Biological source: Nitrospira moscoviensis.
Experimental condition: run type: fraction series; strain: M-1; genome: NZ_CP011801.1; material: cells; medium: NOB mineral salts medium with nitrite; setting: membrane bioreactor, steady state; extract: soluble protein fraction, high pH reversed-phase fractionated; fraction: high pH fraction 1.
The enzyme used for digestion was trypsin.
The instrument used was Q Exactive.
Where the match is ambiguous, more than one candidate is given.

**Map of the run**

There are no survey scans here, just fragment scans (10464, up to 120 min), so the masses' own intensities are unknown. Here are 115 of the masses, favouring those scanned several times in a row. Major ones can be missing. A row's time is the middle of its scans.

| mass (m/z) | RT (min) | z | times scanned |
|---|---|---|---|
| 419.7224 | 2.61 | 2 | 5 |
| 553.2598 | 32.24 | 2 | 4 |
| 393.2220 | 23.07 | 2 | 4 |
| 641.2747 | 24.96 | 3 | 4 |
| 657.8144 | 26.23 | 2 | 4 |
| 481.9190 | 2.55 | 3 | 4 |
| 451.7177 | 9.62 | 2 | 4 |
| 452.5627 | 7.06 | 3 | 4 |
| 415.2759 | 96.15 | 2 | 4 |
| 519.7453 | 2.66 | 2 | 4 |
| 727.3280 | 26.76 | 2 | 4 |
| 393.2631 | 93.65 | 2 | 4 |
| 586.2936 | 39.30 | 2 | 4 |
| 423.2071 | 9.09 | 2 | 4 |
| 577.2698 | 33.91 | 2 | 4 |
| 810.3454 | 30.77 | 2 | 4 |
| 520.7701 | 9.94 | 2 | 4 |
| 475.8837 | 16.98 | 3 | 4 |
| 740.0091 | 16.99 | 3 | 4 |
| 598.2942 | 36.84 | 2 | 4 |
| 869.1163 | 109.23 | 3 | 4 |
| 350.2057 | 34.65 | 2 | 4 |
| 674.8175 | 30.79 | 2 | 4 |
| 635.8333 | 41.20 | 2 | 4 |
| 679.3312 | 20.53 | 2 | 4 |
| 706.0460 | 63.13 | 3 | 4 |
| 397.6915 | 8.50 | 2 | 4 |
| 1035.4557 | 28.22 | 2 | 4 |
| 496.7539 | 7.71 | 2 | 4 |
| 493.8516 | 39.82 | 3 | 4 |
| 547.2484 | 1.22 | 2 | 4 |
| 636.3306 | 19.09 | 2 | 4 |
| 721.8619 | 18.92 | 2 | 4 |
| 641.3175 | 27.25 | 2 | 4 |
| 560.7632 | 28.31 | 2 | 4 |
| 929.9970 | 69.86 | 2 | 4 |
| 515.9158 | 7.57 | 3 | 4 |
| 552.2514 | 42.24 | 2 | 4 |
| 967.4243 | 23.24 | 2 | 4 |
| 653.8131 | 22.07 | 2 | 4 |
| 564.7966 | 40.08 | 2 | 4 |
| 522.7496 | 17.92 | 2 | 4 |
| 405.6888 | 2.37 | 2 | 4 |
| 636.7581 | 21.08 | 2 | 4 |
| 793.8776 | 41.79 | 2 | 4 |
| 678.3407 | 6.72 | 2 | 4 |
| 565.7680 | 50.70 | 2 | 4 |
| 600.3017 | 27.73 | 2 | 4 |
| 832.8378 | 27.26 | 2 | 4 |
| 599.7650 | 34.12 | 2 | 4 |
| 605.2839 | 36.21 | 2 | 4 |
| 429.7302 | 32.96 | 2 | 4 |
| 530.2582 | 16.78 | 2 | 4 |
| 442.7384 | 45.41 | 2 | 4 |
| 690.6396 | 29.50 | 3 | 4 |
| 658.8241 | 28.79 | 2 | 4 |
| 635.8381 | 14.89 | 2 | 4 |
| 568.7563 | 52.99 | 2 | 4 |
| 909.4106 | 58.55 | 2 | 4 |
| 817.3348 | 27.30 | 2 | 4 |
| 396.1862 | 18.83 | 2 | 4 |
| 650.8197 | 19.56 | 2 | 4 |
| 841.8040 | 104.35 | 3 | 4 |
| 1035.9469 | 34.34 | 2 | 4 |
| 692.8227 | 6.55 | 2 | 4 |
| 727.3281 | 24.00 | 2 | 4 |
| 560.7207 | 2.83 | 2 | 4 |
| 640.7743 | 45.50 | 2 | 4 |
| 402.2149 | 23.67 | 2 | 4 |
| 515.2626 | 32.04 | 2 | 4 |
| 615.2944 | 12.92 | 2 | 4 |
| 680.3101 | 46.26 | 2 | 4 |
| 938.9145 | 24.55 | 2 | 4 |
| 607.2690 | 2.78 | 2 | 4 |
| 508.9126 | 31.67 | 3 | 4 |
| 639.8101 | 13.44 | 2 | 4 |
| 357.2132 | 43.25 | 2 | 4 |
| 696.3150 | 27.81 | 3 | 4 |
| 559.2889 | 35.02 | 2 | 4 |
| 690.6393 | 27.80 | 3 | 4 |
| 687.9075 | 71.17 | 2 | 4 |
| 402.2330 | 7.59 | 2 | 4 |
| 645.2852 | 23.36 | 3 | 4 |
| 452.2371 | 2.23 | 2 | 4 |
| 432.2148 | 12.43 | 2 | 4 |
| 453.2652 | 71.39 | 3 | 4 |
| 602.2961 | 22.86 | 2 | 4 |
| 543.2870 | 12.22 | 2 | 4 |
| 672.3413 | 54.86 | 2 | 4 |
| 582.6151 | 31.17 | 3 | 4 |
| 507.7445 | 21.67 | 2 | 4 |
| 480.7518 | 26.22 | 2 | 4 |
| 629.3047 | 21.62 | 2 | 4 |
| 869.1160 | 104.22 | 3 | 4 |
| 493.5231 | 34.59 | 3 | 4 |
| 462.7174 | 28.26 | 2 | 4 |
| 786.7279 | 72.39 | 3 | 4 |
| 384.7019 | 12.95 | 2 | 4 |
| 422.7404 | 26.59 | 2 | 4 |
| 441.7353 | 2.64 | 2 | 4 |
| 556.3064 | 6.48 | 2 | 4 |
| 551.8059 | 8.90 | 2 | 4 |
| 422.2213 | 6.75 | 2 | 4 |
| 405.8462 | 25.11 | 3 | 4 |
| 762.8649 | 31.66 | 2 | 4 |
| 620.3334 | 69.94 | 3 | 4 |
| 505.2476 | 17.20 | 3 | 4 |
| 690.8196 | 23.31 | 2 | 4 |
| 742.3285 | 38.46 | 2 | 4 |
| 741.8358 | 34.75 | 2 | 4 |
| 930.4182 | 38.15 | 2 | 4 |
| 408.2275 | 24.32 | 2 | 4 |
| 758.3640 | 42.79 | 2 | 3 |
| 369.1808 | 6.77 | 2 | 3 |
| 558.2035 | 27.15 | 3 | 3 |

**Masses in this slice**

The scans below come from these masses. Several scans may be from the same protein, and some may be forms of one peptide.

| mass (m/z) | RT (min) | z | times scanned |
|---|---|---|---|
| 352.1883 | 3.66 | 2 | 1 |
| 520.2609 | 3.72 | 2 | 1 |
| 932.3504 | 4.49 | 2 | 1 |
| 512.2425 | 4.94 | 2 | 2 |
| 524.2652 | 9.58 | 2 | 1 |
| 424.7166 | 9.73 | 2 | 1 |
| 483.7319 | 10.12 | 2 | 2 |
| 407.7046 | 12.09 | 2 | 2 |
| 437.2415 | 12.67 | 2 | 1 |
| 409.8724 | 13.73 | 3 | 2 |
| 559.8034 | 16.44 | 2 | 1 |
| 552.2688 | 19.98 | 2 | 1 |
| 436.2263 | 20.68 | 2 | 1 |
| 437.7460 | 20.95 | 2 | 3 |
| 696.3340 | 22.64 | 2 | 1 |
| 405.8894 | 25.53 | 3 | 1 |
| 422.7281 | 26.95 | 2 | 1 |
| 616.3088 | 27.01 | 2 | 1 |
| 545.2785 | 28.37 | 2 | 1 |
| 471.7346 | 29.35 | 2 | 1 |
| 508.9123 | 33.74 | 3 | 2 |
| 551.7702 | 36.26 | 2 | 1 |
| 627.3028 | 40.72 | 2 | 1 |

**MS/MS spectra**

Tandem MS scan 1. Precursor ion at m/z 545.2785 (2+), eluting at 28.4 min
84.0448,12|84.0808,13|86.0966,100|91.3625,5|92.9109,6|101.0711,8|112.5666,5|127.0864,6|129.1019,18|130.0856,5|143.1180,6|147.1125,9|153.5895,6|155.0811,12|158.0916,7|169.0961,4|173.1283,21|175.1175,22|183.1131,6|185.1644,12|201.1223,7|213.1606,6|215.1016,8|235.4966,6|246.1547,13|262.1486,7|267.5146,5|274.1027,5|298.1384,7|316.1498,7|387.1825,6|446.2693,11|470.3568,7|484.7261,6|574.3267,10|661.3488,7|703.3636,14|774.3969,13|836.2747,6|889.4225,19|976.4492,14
First choice: LSDAEQALSR
Est. probability: 99%
Fragment matches: y1 (175.1175), y2 (262.1486), y4 (446.2693), y5 (574.3267), y6 (703.3636), y7 (774.3969), y8 (889.4225), y9 (976.4492), b2 (201.1223), b3 (316.1498), b4 (387.1825), y1-NH3 (158.0916), b2-H2O (183.1131), b3-H2O (298.1384), a2 (173.1283), internal SDA (274.1027), immonium E-H2O (84.0448), immonium L/I (86.0966), immonium Q (101.0711)

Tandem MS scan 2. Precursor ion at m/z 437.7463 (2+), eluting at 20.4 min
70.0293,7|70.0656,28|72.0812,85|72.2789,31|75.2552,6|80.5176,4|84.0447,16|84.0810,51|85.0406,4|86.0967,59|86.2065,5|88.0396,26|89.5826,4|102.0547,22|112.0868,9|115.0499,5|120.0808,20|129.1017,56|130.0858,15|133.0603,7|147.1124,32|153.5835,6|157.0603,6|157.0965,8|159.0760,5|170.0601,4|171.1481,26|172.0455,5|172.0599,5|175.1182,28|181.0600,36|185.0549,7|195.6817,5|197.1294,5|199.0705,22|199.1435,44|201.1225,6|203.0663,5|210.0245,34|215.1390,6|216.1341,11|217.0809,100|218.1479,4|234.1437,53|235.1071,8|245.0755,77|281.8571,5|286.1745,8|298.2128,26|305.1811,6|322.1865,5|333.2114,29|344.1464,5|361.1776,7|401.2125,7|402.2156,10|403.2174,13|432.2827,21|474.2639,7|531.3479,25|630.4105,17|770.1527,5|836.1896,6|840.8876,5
First choice: DEVVVVSK
Est. probability: 99%
Fragment matches: y1 (147.1124), y2 (234.1437), y3 (333.2114), y4 (432.2827), y5 (531.3479), y6 (630.4105), b2 (245.0755), b3 (344.1464), y1-H2O (129.1017), y1-NH3 (130.0858), y2-H2O (216.1341), a1 (88.0396), a2 (217.0809), internal VV-CO (171.1481), internal VV (199.1435), internal VVS (286.1745), internal VVV (298.2128), immonium V (72.0812), immonium E-H2O (84.0447), immonium K-NH3 (84.0810), immonium E (102.0547)

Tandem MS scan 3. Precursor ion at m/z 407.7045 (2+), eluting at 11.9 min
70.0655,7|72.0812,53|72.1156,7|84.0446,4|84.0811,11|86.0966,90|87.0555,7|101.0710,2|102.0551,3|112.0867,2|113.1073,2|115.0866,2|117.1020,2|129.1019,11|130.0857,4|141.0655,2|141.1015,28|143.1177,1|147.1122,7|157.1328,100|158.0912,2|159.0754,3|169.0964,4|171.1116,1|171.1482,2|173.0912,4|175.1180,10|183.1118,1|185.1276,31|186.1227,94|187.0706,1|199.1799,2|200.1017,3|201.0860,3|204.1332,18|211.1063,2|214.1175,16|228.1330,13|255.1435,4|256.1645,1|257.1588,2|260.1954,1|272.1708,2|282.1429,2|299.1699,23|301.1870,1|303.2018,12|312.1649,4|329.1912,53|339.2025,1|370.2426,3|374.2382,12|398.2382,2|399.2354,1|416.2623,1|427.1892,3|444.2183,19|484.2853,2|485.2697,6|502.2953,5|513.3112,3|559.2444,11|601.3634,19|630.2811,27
First choice: ALADDGPR
Est. probability: 99%
Fragment matches: y1 (175.1180), y2 (272.1708), y3 (329.1912), y4 (444.2183), y5 (559.2444), y6 (630.2811), b2 (185.1276), b3 (256.1645), y1-NH3 (158.0912), y2-NH3 (255.1435), y3-NH3 (312.1649), y4-NH3 (427.1892), a2 (157.1328), internal AD-CO (159.0754), internal AD (187.0706), immonium P (70.0655), immonium L/I (86.0966), immonium R-NH3 (112.0867)

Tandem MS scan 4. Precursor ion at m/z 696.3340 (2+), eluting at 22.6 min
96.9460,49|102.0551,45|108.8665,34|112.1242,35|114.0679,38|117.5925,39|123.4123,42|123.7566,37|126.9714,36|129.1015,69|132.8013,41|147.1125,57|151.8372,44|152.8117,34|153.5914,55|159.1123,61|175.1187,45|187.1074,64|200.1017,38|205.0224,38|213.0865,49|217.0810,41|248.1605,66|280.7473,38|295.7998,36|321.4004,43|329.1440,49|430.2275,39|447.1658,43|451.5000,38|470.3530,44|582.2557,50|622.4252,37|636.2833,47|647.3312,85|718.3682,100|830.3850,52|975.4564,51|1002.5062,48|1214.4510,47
First choice: VSETEQAAEQATK
Est. probability: 85%
Fragment matches: y1 (147.1125), y2 (248.1605), y6 (647.3312), y7 (718.3682), y9 (975.4564), b2 (187.1074), y1-H2O (129.1015), y4-NH3 (430.2275), a2 (159.1123), internal EQA (329.1440), immonium E (102.0551)

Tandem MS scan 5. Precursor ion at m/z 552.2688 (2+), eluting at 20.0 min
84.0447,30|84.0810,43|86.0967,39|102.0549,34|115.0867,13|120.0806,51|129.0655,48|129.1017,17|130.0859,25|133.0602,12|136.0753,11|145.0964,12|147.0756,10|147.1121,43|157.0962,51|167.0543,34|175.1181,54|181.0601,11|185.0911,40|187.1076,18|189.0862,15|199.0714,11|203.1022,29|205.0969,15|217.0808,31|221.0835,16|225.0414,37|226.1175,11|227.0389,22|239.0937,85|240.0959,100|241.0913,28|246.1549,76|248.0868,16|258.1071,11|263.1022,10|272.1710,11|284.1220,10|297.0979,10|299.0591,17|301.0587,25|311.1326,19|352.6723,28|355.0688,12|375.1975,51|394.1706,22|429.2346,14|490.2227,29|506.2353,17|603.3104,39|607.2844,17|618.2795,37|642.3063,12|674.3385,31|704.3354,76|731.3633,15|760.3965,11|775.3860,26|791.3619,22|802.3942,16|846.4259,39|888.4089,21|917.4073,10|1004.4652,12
First choice: EQATALDEAR
Est. probability: 99%
Fragment matches: y1 (175.1181), y2 (246.1549), y3 (375.1975), y4 (490.2227), y5 (603.3104), y6 (674.3385), y7 (775.3860), y8 (846.4259), b2 (258.1071), b2-H2O (240.0959), b3-H2O (311.1326), a1 (102.0549), immonium E-H2O (84.0447), immonium L/I (86.0967)

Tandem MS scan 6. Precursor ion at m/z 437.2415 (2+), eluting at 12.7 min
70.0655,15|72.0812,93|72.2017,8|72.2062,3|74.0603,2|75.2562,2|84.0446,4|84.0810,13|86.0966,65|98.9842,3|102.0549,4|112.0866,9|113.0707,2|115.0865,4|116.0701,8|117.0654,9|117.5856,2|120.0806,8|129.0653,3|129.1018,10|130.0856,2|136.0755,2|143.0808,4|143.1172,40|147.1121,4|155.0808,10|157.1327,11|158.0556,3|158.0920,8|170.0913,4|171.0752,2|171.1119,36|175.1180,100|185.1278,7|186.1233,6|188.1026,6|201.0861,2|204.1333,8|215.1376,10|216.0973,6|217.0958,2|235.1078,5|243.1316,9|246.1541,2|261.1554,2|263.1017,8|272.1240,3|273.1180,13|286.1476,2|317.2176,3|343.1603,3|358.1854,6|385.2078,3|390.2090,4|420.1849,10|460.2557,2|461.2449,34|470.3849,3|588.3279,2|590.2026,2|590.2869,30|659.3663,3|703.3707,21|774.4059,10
First choice: VALEASQR
Est. probability: 99%
Fragment matches: y1 (175.1180), y3 (390.2090), y4 (461.2449), y5 (590.2869), y6 (703.3707), y7 (774.4059), b2 (171.1119), y1-NH3 (158.0920), y2-NH3 (286.1476), a2 (143.1172), internal AL-CO (157.1327), internal AL (185.1278), internal SQ-CO (188.1026), internal EA (201.0861), internal LE-CO (215.1376), internal SQ (216.0973), internal LE (243.1316), internal ALEA (385.2078), immonium V (72.0812), immonium E-H2O (84.0446), immonium L/I (86.0966), immonium E (102.0549), immonium R-NH3 (112.0866)

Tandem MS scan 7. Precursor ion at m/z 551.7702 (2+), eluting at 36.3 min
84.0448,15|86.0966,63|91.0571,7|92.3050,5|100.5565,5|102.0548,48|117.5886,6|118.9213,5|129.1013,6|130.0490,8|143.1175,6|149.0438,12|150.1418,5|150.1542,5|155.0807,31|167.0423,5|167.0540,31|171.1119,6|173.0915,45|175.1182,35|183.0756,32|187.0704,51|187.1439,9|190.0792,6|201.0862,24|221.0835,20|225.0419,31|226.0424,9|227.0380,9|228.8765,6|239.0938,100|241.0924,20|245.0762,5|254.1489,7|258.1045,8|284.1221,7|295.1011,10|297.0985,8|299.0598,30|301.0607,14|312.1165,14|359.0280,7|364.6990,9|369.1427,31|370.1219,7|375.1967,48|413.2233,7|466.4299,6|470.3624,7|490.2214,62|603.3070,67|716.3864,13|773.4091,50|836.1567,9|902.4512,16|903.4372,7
First choice: EAEGLLDAER
Est. probability: 99%
Fragment matches: y1 (175.1182), y3 (375.1967), y4 (490.2214), y5 (603.3070), y6 (716.3864), y7 (773.4091), y8 (902.4512), b2 (201.0862), b2-H2O (183.0756), b3-H2O (312.1165), b4-H2O (369.1427), a1 (102.0548), a2 (173.0915), internal GL-CO (143.1175), internal GL (171.1119), internal EG (187.0704), internal AEG (258.1045), immonium E-H2O (84.0448), immonium L/I (86.0966)

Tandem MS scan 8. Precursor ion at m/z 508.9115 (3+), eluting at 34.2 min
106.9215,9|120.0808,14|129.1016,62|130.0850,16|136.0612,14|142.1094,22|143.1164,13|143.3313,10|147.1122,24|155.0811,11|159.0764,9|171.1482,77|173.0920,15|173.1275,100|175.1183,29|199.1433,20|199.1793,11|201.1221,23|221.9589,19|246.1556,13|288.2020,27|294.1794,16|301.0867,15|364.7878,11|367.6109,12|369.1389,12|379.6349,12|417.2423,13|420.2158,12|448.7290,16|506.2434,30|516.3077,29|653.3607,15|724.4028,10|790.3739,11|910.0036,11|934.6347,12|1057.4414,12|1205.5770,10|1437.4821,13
First choice: unknown

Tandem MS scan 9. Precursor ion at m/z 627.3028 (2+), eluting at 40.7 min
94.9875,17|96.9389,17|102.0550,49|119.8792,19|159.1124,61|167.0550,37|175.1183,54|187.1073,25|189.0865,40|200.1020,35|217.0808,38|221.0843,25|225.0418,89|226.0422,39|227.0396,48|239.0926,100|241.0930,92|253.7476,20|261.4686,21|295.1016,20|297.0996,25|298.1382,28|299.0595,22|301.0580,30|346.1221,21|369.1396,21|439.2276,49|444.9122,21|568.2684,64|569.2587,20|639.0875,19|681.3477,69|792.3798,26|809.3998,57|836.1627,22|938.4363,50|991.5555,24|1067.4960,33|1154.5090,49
First choice: VSEEQLETYR
Est. probability: 99%
Fragment matches: y1 (175.1183), y3 (439.2276), y4 (568.2684), y5 (681.3477), y8 (1067.4960), b2 (187.1073), y6-NH3 (792.3798), y9-NH3++ (569.2587), b3-H2O (298.1382), a2 (159.1124), internal SEE (346.1221), immonium E (102.0550)

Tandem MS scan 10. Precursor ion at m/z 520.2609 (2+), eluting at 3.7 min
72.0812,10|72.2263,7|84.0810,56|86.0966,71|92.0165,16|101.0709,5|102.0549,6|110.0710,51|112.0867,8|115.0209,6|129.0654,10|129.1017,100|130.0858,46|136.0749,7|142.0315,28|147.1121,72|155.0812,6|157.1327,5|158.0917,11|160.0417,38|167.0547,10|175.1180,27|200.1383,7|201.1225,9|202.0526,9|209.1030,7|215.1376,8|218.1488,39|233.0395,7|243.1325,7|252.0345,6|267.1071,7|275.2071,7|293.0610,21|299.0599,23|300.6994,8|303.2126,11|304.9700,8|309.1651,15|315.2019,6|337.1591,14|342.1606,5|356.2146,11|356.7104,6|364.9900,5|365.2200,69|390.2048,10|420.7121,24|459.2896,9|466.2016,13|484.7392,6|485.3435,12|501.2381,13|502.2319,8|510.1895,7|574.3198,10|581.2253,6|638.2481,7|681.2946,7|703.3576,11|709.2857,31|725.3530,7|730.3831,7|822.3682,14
First choice: AGAHEN[+0.9840]GALAK
Est. probability: 99%
Fragment matches: y1 (147.1121), y2 (218.1488), y5 (459.2896), y6 (574.3198), y7 (703.3576), y8++ (420.7121), y10++ (484.7392), b2 (129.0654), b4 (337.1591), b5 (466.2016), b6 (581.2253), b7 (638.2481), b8 (709.2857), b9 (822.3682), y1-H2O (129.1017), y1-NH3 (130.0858), y2-H2O (200.1383), y2-NH3 (201.1225), a2 (101.0709), a4 (309.1651), a8 (681.2946), internal AH (209.1030), internal HE (267.1071), immonium K-NH3 (84.0810), immonium L/I (86.0966), immonium E (102.0549), immonium H (110.0710)

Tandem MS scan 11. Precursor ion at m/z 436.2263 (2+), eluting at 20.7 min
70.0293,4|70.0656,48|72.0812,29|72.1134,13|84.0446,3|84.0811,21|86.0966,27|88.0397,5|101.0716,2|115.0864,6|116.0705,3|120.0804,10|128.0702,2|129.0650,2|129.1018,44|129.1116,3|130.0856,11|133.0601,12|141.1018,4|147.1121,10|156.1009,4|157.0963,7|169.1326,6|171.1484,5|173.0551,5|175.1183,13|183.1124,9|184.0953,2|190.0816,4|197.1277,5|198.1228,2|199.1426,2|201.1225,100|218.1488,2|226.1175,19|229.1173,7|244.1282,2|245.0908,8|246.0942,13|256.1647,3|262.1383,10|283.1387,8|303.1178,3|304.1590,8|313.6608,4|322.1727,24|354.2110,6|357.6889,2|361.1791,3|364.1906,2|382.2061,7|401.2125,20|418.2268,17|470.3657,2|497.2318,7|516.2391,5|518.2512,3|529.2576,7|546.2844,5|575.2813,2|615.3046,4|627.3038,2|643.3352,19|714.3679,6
First choice: DLPQGVDK
Est. probability: 75%
Fragment matches: y1 (147.1121), y2 (262.1383), y4 (418.2268), y5 (546.2844), y6 (643.3352), y6++ (322.1727), b2 (229.1173), y1-H2O (129.1018), y1-NH3 (130.0856), y2-H2O (244.1282), y5-NH3 (529.2576), y6-NH3++ (313.6608), a1 (88.0397), a2 (201.1225), internal PQ-CO (198.1228), internal PQ (226.1175), internal PQG (283.1387), internal PQGV (382.2061), internal PQGVD (497.2318), immonium P (70.0656), immonium V (72.0812), immonium Q-NH3 (84.0446), immonium K-NH3 (84.0811), immonium L/I (86.0966), immonium Q (101.0716)
Looks chimeric with: GVVVDPER, 2+, precursor 435.74. Ions: b2 (157.0963), y1 (175.1183), b3 (256.1647), y2 (304.1590), y3 (401.2125), y4 (516.2391), y5 (615.3046)

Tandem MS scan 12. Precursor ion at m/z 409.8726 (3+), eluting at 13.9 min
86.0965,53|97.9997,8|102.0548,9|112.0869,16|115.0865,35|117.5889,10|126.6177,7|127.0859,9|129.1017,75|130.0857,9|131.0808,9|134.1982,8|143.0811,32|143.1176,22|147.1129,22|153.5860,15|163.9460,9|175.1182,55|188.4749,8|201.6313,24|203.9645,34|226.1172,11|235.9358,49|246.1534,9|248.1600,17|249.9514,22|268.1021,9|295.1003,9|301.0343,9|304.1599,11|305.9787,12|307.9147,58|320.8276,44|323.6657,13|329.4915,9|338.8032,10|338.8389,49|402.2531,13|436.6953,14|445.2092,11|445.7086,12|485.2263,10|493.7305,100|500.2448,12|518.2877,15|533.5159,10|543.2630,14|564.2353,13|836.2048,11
First choice: AAVPNEEDARR
Est. probability: 99%
Fragment matches: y1 (175.1182), y3 (402.2531), y3++ (201.6313), y5++ (323.6657), y7++ (445.2092), y8++ (493.7305), y8+++ (329.4915), y9++ (543.2630), b2 (143.0811), y7-NH3++ (436.6953), y8-NH3++ (485.2263), a2 (115.0865), immonium E (102.0548), immonium R-NH3 (112.0869), y7++ M+1 (445.7086)

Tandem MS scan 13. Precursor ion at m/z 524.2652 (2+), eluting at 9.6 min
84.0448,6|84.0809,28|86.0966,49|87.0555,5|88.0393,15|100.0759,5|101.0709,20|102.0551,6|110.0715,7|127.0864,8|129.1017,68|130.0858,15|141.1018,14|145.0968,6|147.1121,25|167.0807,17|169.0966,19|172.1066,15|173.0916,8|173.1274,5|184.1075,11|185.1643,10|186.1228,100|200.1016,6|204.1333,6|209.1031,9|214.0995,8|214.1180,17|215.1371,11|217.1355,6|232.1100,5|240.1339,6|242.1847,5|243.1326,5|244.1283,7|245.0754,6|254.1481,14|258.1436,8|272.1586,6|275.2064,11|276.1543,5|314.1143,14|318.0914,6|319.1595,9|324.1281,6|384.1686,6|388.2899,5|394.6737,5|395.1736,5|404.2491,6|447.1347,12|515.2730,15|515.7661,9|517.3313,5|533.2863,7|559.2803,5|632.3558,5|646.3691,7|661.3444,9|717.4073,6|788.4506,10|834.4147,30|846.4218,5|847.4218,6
First choice: NVSDDELKK
Est. probability: 99%
Fragment matches: y1 (147.1121), y2 (275.2064), y3 (388.2899), y4 (517.3313), y5 (632.3558), y7 (834.4147), b2 (214.1180), y1-H2O (129.1017), y1-NH3 (130.0858), a1 (87.0555), a2 (186.1228), internal SDD (318.0914), internal SDDE (447.1347), immonium E-H2O (84.0448), immonium K-NH3 (84.0809), immonium L/I (86.0966), immonium D (88.0393), immonium E (102.0551)

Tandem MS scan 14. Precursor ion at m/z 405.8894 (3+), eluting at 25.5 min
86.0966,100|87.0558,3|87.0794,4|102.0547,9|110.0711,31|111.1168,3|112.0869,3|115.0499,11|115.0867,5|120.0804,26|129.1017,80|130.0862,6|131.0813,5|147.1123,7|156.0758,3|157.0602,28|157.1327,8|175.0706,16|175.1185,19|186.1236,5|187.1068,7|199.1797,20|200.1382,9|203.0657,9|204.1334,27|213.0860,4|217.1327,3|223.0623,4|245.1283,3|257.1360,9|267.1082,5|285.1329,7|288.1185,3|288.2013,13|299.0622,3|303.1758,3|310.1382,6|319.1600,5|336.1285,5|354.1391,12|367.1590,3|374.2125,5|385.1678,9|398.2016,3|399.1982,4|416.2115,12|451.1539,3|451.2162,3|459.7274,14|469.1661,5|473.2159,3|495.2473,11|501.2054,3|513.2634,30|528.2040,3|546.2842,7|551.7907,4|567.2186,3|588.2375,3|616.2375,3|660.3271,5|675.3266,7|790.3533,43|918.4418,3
First choice: LLAKDEEELR
Est. probability: 99%
Fragment matches: y1 (175.1185), y2 (288.2013), y4 (546.2842), y5 (675.3266), y6 (790.3533), y7 (918.4418), y7++ (459.7274), y8++ (495.2473), y9++ (551.7907), y7-NH3++ (451.2162), a2 (199.1797), immonium L/I (86.0966), immonium E (102.0547), immonium R-NH3 (112.0869)
Looks chimeric with: SDSEHFPPDGK, 3+, precursor 405.85. Ions: y1 (147.1123), b2 (203.0657), y2 (204.1334), y3 (319.1600), y4 (416.2115), y5 (513.2634), y6 (660.3271)

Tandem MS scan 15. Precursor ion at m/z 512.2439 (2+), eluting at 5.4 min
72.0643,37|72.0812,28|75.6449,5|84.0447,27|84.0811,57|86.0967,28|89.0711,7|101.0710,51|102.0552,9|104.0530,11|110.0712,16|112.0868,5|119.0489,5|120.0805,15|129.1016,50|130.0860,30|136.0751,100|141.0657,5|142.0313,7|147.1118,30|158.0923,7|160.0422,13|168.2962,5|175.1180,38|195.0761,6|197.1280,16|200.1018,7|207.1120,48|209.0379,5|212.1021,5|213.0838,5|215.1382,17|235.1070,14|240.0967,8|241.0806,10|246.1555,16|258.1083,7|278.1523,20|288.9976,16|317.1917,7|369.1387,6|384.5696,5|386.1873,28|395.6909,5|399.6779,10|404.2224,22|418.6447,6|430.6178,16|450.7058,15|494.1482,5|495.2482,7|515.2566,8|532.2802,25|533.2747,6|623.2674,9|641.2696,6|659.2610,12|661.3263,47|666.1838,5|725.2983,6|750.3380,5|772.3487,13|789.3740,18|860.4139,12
First choice: YAQEQSAAR
Est. probability: 99%
Fragment matches: y1 (175.1180), y2 (246.1555), y3 (317.1917), y4 (404.2224), y5 (532.2802), y6 (661.3263), y7 (789.3740), y8 (860.4139), b2 (235.1070), y1-NH3 (158.0923), y5-NH3 (515.2566), y7-NH3 (772.3487), y7-H2O++ (386.1873), a2 (207.1120), immonium E-H2O (84.0447), immonium Q (101.0710), immonium E (102.0552), immonium R-NH3 (112.0868), immonium Y (136.0751)

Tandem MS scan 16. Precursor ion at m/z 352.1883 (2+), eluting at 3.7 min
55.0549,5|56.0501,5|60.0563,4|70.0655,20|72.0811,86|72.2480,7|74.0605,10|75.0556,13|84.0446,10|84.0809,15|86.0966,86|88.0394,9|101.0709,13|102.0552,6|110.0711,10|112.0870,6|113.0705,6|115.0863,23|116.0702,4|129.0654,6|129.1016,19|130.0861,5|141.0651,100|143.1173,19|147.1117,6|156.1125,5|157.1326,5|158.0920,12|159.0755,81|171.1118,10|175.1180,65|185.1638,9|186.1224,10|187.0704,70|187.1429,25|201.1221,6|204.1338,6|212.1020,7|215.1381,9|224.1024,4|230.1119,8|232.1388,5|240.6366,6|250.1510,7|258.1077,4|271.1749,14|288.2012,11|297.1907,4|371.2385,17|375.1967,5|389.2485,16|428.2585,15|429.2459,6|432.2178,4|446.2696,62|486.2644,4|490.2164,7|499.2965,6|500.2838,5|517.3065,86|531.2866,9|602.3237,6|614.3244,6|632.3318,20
First choice: ADAGTIR
Est. probability: 98%
Fragment matches: y1 (175.1180), y2 (288.2012), y3 (389.2485), y4 (446.2696), y5 (517.3065), y6 (632.3318), b2 (187.0704), b3 (258.1077), y1-NH3 (158.0920), y2-NH3 (271.1749), y3-H2O (371.2385), y4-H2O (428.2585), y4-NH3 (429.2459), y5-H2O (499.2965), y5-NH3 (500.2838), y5-H2O++ (250.1510), y6-H2O (614.3244), a2 (159.0755), a3 (230.1119), internal AG-CO (101.0709), internal AG (129.0654), internal TI-CO (187.1429), internal TI (215.1381), immonium T (74.0605), immonium L/I (86.0966), immonium D (88.0394), immonium R-NH3 (112.0870)

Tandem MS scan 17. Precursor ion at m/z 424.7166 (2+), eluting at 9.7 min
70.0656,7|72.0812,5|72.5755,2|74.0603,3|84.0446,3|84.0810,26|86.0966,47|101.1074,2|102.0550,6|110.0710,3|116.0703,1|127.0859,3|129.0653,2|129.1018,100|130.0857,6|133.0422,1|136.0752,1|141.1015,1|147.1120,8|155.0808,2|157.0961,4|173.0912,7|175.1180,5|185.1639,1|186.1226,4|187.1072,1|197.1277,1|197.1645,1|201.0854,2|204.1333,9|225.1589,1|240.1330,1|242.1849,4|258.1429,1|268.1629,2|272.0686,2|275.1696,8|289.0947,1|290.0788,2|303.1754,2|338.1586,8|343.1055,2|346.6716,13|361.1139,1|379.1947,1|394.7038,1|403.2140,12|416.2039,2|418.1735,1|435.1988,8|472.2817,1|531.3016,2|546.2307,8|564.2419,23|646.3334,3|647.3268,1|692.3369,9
First choice: no reliable match

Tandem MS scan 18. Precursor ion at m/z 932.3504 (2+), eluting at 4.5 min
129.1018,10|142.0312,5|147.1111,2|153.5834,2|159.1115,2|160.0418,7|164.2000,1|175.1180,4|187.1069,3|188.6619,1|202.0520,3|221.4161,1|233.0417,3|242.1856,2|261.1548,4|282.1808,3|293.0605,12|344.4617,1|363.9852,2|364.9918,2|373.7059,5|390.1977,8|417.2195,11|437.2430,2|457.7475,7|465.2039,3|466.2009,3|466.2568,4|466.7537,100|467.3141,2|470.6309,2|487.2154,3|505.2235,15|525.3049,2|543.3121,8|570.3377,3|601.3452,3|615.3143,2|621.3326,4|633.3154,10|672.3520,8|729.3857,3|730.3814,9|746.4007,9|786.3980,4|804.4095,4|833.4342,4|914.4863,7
First choice: not identified

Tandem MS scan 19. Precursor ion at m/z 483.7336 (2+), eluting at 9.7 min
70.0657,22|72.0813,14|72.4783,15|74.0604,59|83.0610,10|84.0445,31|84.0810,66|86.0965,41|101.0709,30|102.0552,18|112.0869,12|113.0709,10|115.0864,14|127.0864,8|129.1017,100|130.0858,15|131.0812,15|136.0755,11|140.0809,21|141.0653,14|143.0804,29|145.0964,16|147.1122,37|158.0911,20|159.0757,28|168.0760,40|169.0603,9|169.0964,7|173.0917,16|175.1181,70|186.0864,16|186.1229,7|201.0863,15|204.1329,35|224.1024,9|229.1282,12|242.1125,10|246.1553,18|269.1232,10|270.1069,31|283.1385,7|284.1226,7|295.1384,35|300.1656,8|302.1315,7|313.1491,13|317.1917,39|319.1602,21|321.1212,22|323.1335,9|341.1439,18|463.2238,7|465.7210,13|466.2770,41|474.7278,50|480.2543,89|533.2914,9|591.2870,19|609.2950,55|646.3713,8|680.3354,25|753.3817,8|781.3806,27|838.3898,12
First choice: QGTAEYAAR
Est. probability: 99%
Fragment matches: y1 (175.1181), y2 (246.1553), y3 (317.1917), y4 (480.2543), y5 (609.2950), y6 (680.3354), y7 (781.3806), b2 (186.0864), y2-NH3 (229.1282), y3-NH3 (300.1656), y4-NH3 (463.2238), y5-H2O (591.2870), b2-H2O (168.0760), b2-NH3 (169.0603), b3-H2O (269.1232), b3-NH3 (270.1069), b4-NH3 (341.1439), a1 (101.0709), a2 (158.0911), p-H2O++ (474.7278), internal AA-CO (115.0864), internal GT-CO (131.0812), internal GT-H2O (141.0653), internal AA (143.0804), internal TA-CO (145.0964), internal GT (159.0757), internal TA (173.0917), internal AE (201.0863), internal TAE-H2O (284.1226), internal TAE (302.1315), immonium T (74.0604), immonium E-H2O (84.0445), immonium E (102.0552), immonium R-NH3 (112.0869), immonium Y (136.0755)

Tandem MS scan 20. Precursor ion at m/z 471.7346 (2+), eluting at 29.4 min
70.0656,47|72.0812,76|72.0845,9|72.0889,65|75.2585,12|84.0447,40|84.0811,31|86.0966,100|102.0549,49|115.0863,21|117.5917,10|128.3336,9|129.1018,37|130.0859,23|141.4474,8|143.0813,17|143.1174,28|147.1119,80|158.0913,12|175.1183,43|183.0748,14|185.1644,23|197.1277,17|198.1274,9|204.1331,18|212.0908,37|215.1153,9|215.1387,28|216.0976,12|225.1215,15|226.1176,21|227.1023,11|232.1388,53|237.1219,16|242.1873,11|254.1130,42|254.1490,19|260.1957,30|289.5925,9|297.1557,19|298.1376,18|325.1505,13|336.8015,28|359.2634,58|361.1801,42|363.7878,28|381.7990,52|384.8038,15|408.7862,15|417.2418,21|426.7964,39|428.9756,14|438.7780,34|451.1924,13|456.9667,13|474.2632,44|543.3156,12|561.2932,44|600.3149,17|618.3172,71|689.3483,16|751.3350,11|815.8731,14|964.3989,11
First choice: [-17.0265]-QAAAGSLEGR
Est. probability: 99%
Fragment matches: y1 (175.1183), y2 (232.1388), y3 (361.1801), y4 (474.2632), y5 (561.2932), y6 (618.3172), y7 (689.3483), b2 (183.0748), b3 (254.1130), b4 (325.1505), y1-NH3 (158.0913), y2-NH3 (215.1153), y6-H2O (600.3149), b6-H2O (451.1924), a1 (84.0447), a3 (226.1176), a4 (297.1557), internal AGS (216.0976), immonium L/I (86.0966), immonium E (102.0549)

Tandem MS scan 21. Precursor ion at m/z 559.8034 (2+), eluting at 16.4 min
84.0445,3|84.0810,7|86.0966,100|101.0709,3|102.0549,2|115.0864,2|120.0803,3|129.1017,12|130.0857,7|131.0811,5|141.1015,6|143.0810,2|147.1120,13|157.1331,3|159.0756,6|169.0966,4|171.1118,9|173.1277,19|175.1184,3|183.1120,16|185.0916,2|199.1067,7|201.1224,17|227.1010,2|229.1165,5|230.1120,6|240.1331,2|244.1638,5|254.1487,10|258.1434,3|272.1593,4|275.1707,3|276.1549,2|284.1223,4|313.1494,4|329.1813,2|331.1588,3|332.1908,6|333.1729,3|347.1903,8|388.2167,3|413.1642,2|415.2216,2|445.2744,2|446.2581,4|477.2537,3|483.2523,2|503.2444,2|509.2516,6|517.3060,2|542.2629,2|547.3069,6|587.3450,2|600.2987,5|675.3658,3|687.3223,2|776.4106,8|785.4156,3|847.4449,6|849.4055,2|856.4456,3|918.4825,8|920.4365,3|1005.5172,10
First choice: ISAATQTVAEK
Est. probability: 99%
Fragment matches: y1 (147.1120), y2 (276.1549), y3 (347.1903), y4 (446.2581), y5 (547.3069), y6 (675.3658), y7 (776.4106), y8 (847.4449), y9 (918.4825), y10 (1005.5172), b2 (201.1224), b3 (272.1593), y1-H2O (129.1017), y1-NH3 (130.0857), y2-H2O (258.1434), y3-H2O (329.1813), y8-H2O++ (415.2216), b2-H2O (183.1120), b3-H2O (254.1487), a2 (173.1277), a3 (244.1638), internal AA-CO (115.0864), internal SA-CO (131.0811), internal AA (143.0810), internal SA (159.0756), internal VA (171.1118), internal TQ (230.1120), internal TQT-H2O (313.1494), internal TQT (331.1588), immonium E-H2O (84.0445), immonium K-NH3 (84.0810), immonium L/I (86.0966), immonium Q (101.0709), immonium E (102.0549)

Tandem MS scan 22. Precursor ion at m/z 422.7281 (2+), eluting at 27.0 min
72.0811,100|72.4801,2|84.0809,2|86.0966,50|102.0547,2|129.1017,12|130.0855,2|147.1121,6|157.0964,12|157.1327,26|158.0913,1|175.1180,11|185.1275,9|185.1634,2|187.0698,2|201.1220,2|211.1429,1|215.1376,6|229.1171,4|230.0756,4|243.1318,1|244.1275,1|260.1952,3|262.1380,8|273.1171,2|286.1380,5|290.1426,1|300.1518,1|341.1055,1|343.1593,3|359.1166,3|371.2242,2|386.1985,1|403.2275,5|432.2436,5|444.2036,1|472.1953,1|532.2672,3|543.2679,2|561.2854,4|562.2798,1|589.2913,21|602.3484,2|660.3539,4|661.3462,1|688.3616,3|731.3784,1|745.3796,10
First choice: VGVGELDR
Est. probability: 99%
Fragment matches: y1 (175.1180), y2 (290.1426), y3 (403.2275), y4 (532.2672), y5 (589.2913), y6 (688.3616), y7 (745.3796), b2 (157.0964), y1-NH3 (158.0913), y2-NH3 (273.1171), y3-NH3 (386.1985), a2 (129.1017), internal GE (187.0698), internal LD-CO (201.1220), internal EL-CO (215.1376), internal LD (229.1171), internal EL (243.1318), internal VGE (286.1380), internal GEL (300.1518), internal GVGE (343.1593), immonium V (72.0811), immonium L/I (86.0966), immonium E (102.0547)

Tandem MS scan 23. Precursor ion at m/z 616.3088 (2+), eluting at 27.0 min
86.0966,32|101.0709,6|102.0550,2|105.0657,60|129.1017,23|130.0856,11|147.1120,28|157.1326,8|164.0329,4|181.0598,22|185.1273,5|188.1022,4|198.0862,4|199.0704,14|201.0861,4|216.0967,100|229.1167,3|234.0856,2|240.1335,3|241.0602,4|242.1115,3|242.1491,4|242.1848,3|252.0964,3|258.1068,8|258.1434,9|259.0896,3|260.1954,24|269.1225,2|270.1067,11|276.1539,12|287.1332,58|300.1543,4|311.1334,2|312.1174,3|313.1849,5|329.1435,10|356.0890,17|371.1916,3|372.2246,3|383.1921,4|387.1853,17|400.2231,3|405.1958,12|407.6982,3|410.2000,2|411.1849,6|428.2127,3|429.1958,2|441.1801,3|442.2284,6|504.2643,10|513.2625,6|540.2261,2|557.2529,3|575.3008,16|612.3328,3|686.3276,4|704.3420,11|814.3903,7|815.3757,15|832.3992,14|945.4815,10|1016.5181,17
First choice: SQAIQEAVEEK
Est. probability: 99%
Fragment matches: y1 (147.1120), y2 (276.1539), y3 (405.1958), y4 (504.2643), y5 (575.3008), y6 (704.3420), y7 (832.3992), y8 (945.4815), y9 (1016.5181), b2 (216.0967), b3 (287.1332), y1-H2O (129.1017), y1-NH3 (130.0856), y2-H2O (258.1434), y3-H2O (387.1853), y6-H2O (686.3276), y7-H2O (814.3903), y7-NH3 (815.3757), y7-H2O++ (407.6982), b2-H2O (198.0862), b2-NH3 (199.0704), b3-H2O (269.1225), b3-NH3 (270.1067), b4-NH3 (383.1921), a2 (188.1022), internal AI-CO (157.1326), internal AI (185.1273), internal EA (201.0861), internal VE (229.1167), internal IQ (242.1491), internal QE (258.1068), internal EE (259.0896), internal EAV (300.1543), internal QEA-H2O (311.1334), internal QAI (313.1849), internal QEA (329.1435), internal IQE (371.1916), internal QEAV (428.2127), internal EAVE (429.1958), internal AIQE (442.2284), immonium L/I (86.0966), immonium Q (101.0709), immonium E (102.0550)

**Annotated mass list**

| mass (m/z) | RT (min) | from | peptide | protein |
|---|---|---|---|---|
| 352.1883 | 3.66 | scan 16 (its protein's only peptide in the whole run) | ADAGTIR | ndk (rests on one peptide) |
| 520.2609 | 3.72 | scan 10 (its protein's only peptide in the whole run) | AGAHEN[+0.9840]GALAK | Putative Transcriptional regulator, Crp/Fnr family (A0A0K2GFD1) (rests on one peptide) |
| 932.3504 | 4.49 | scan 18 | no label | - |
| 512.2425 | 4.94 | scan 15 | YAQEQSAAR | Bacteriophage T5 Orf172 DNA-binding domain-containing protein (A0A0K2GCR8) |
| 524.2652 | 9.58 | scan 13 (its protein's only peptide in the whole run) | NVSDDELKK | dnaJ (rests on one peptide) |
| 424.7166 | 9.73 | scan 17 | no label | - |
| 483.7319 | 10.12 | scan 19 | QGTAEYAAR | DUF255 domain-containing protein (A0A0K2GD45) |
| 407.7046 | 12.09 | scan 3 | ALADDGPR | purL |
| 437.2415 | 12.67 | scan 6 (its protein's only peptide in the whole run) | VALEASQR | Uncharacterized protein (A0A0K2GCI4) (rests on one peptide) |
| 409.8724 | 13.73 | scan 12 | AAVPNEEDARR | DUF255 domain-containing protein (A0A0K2GD45) |
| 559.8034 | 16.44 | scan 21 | ISAATQTVAEK | Putative Periplasmic chaperone Skp (A0A0K2GB62) |
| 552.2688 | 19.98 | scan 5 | EQATALDEAR | Bacteriophage T5 Orf172 DNA-binding domain-containing protein (A0A0K2GCR8) |
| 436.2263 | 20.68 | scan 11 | DLPQGVDK (uncertain) | hupS, if the peptide is right |
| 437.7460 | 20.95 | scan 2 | DEVVVVSK | DUF255 domain-containing protein (A0A0K2GD45) |
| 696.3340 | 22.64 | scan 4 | VSETEQAAEQATK | Putative Response regulator (A0A0K2GBE2) |
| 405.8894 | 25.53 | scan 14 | LLAKDEEELR | Putative Periplasmic chaperone Skp (A0A0K2GB62) |
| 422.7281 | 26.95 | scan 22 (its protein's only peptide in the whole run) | VGVGELDR | Cysteine-rich CWC (A0A0K2GBD0) (rests on one peptide) |
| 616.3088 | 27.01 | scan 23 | SQAIQEAVEEK | Ribbon-helix-helix protein, copG family (A0A0K2G8N5) |
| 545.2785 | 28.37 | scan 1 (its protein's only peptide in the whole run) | LSDAEQALSR | Uncharacterized protein (A0A0K2GBT3) (rests on one peptide) |
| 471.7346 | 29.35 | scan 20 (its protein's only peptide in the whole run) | [-17.0265]-QAAAGSLEGR | dnaG (rests on one peptide) |
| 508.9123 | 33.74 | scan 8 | no label | - |
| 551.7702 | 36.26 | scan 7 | EAEGLLDAER | Putative Response regulator (A0A0K2GBE2) |
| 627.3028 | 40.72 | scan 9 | VSEEQLETYR | Putative Response regulator (A0A0K2GBE2) |

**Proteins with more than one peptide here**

- Scans 2, 12 and 19: 3 peptides of DUF255 domain-containing protein (NITMOv2_2100, A0A0K2GD45). These scans cover residues 343-353, 712-720 and 807-814 of its 1224 residues.
- Scans 4, 7 and 9: 3 peptides of Putative Response regulator (NITMOv2_1850, A0A0K2GBE2). These scans cover residues 150-159, 167-176 and 390-402 of its 428 residues.
- Scans 5 and 15: 2 peptides of Bacteriophage T5 Orf172 DNA-binding domain-containing protein (NITMOv2_1970, A0A0K2GCR8). These scans cover residues 111-119 and 213-222 of its 267 residues.
- Scans 14 and 21: 2 peptides of Putative Periplasmic chaperone Skp (NITMOv2_1689, A0A0K2GB62). These scans cover residues 65-74 and 132-142 of its 182 residues.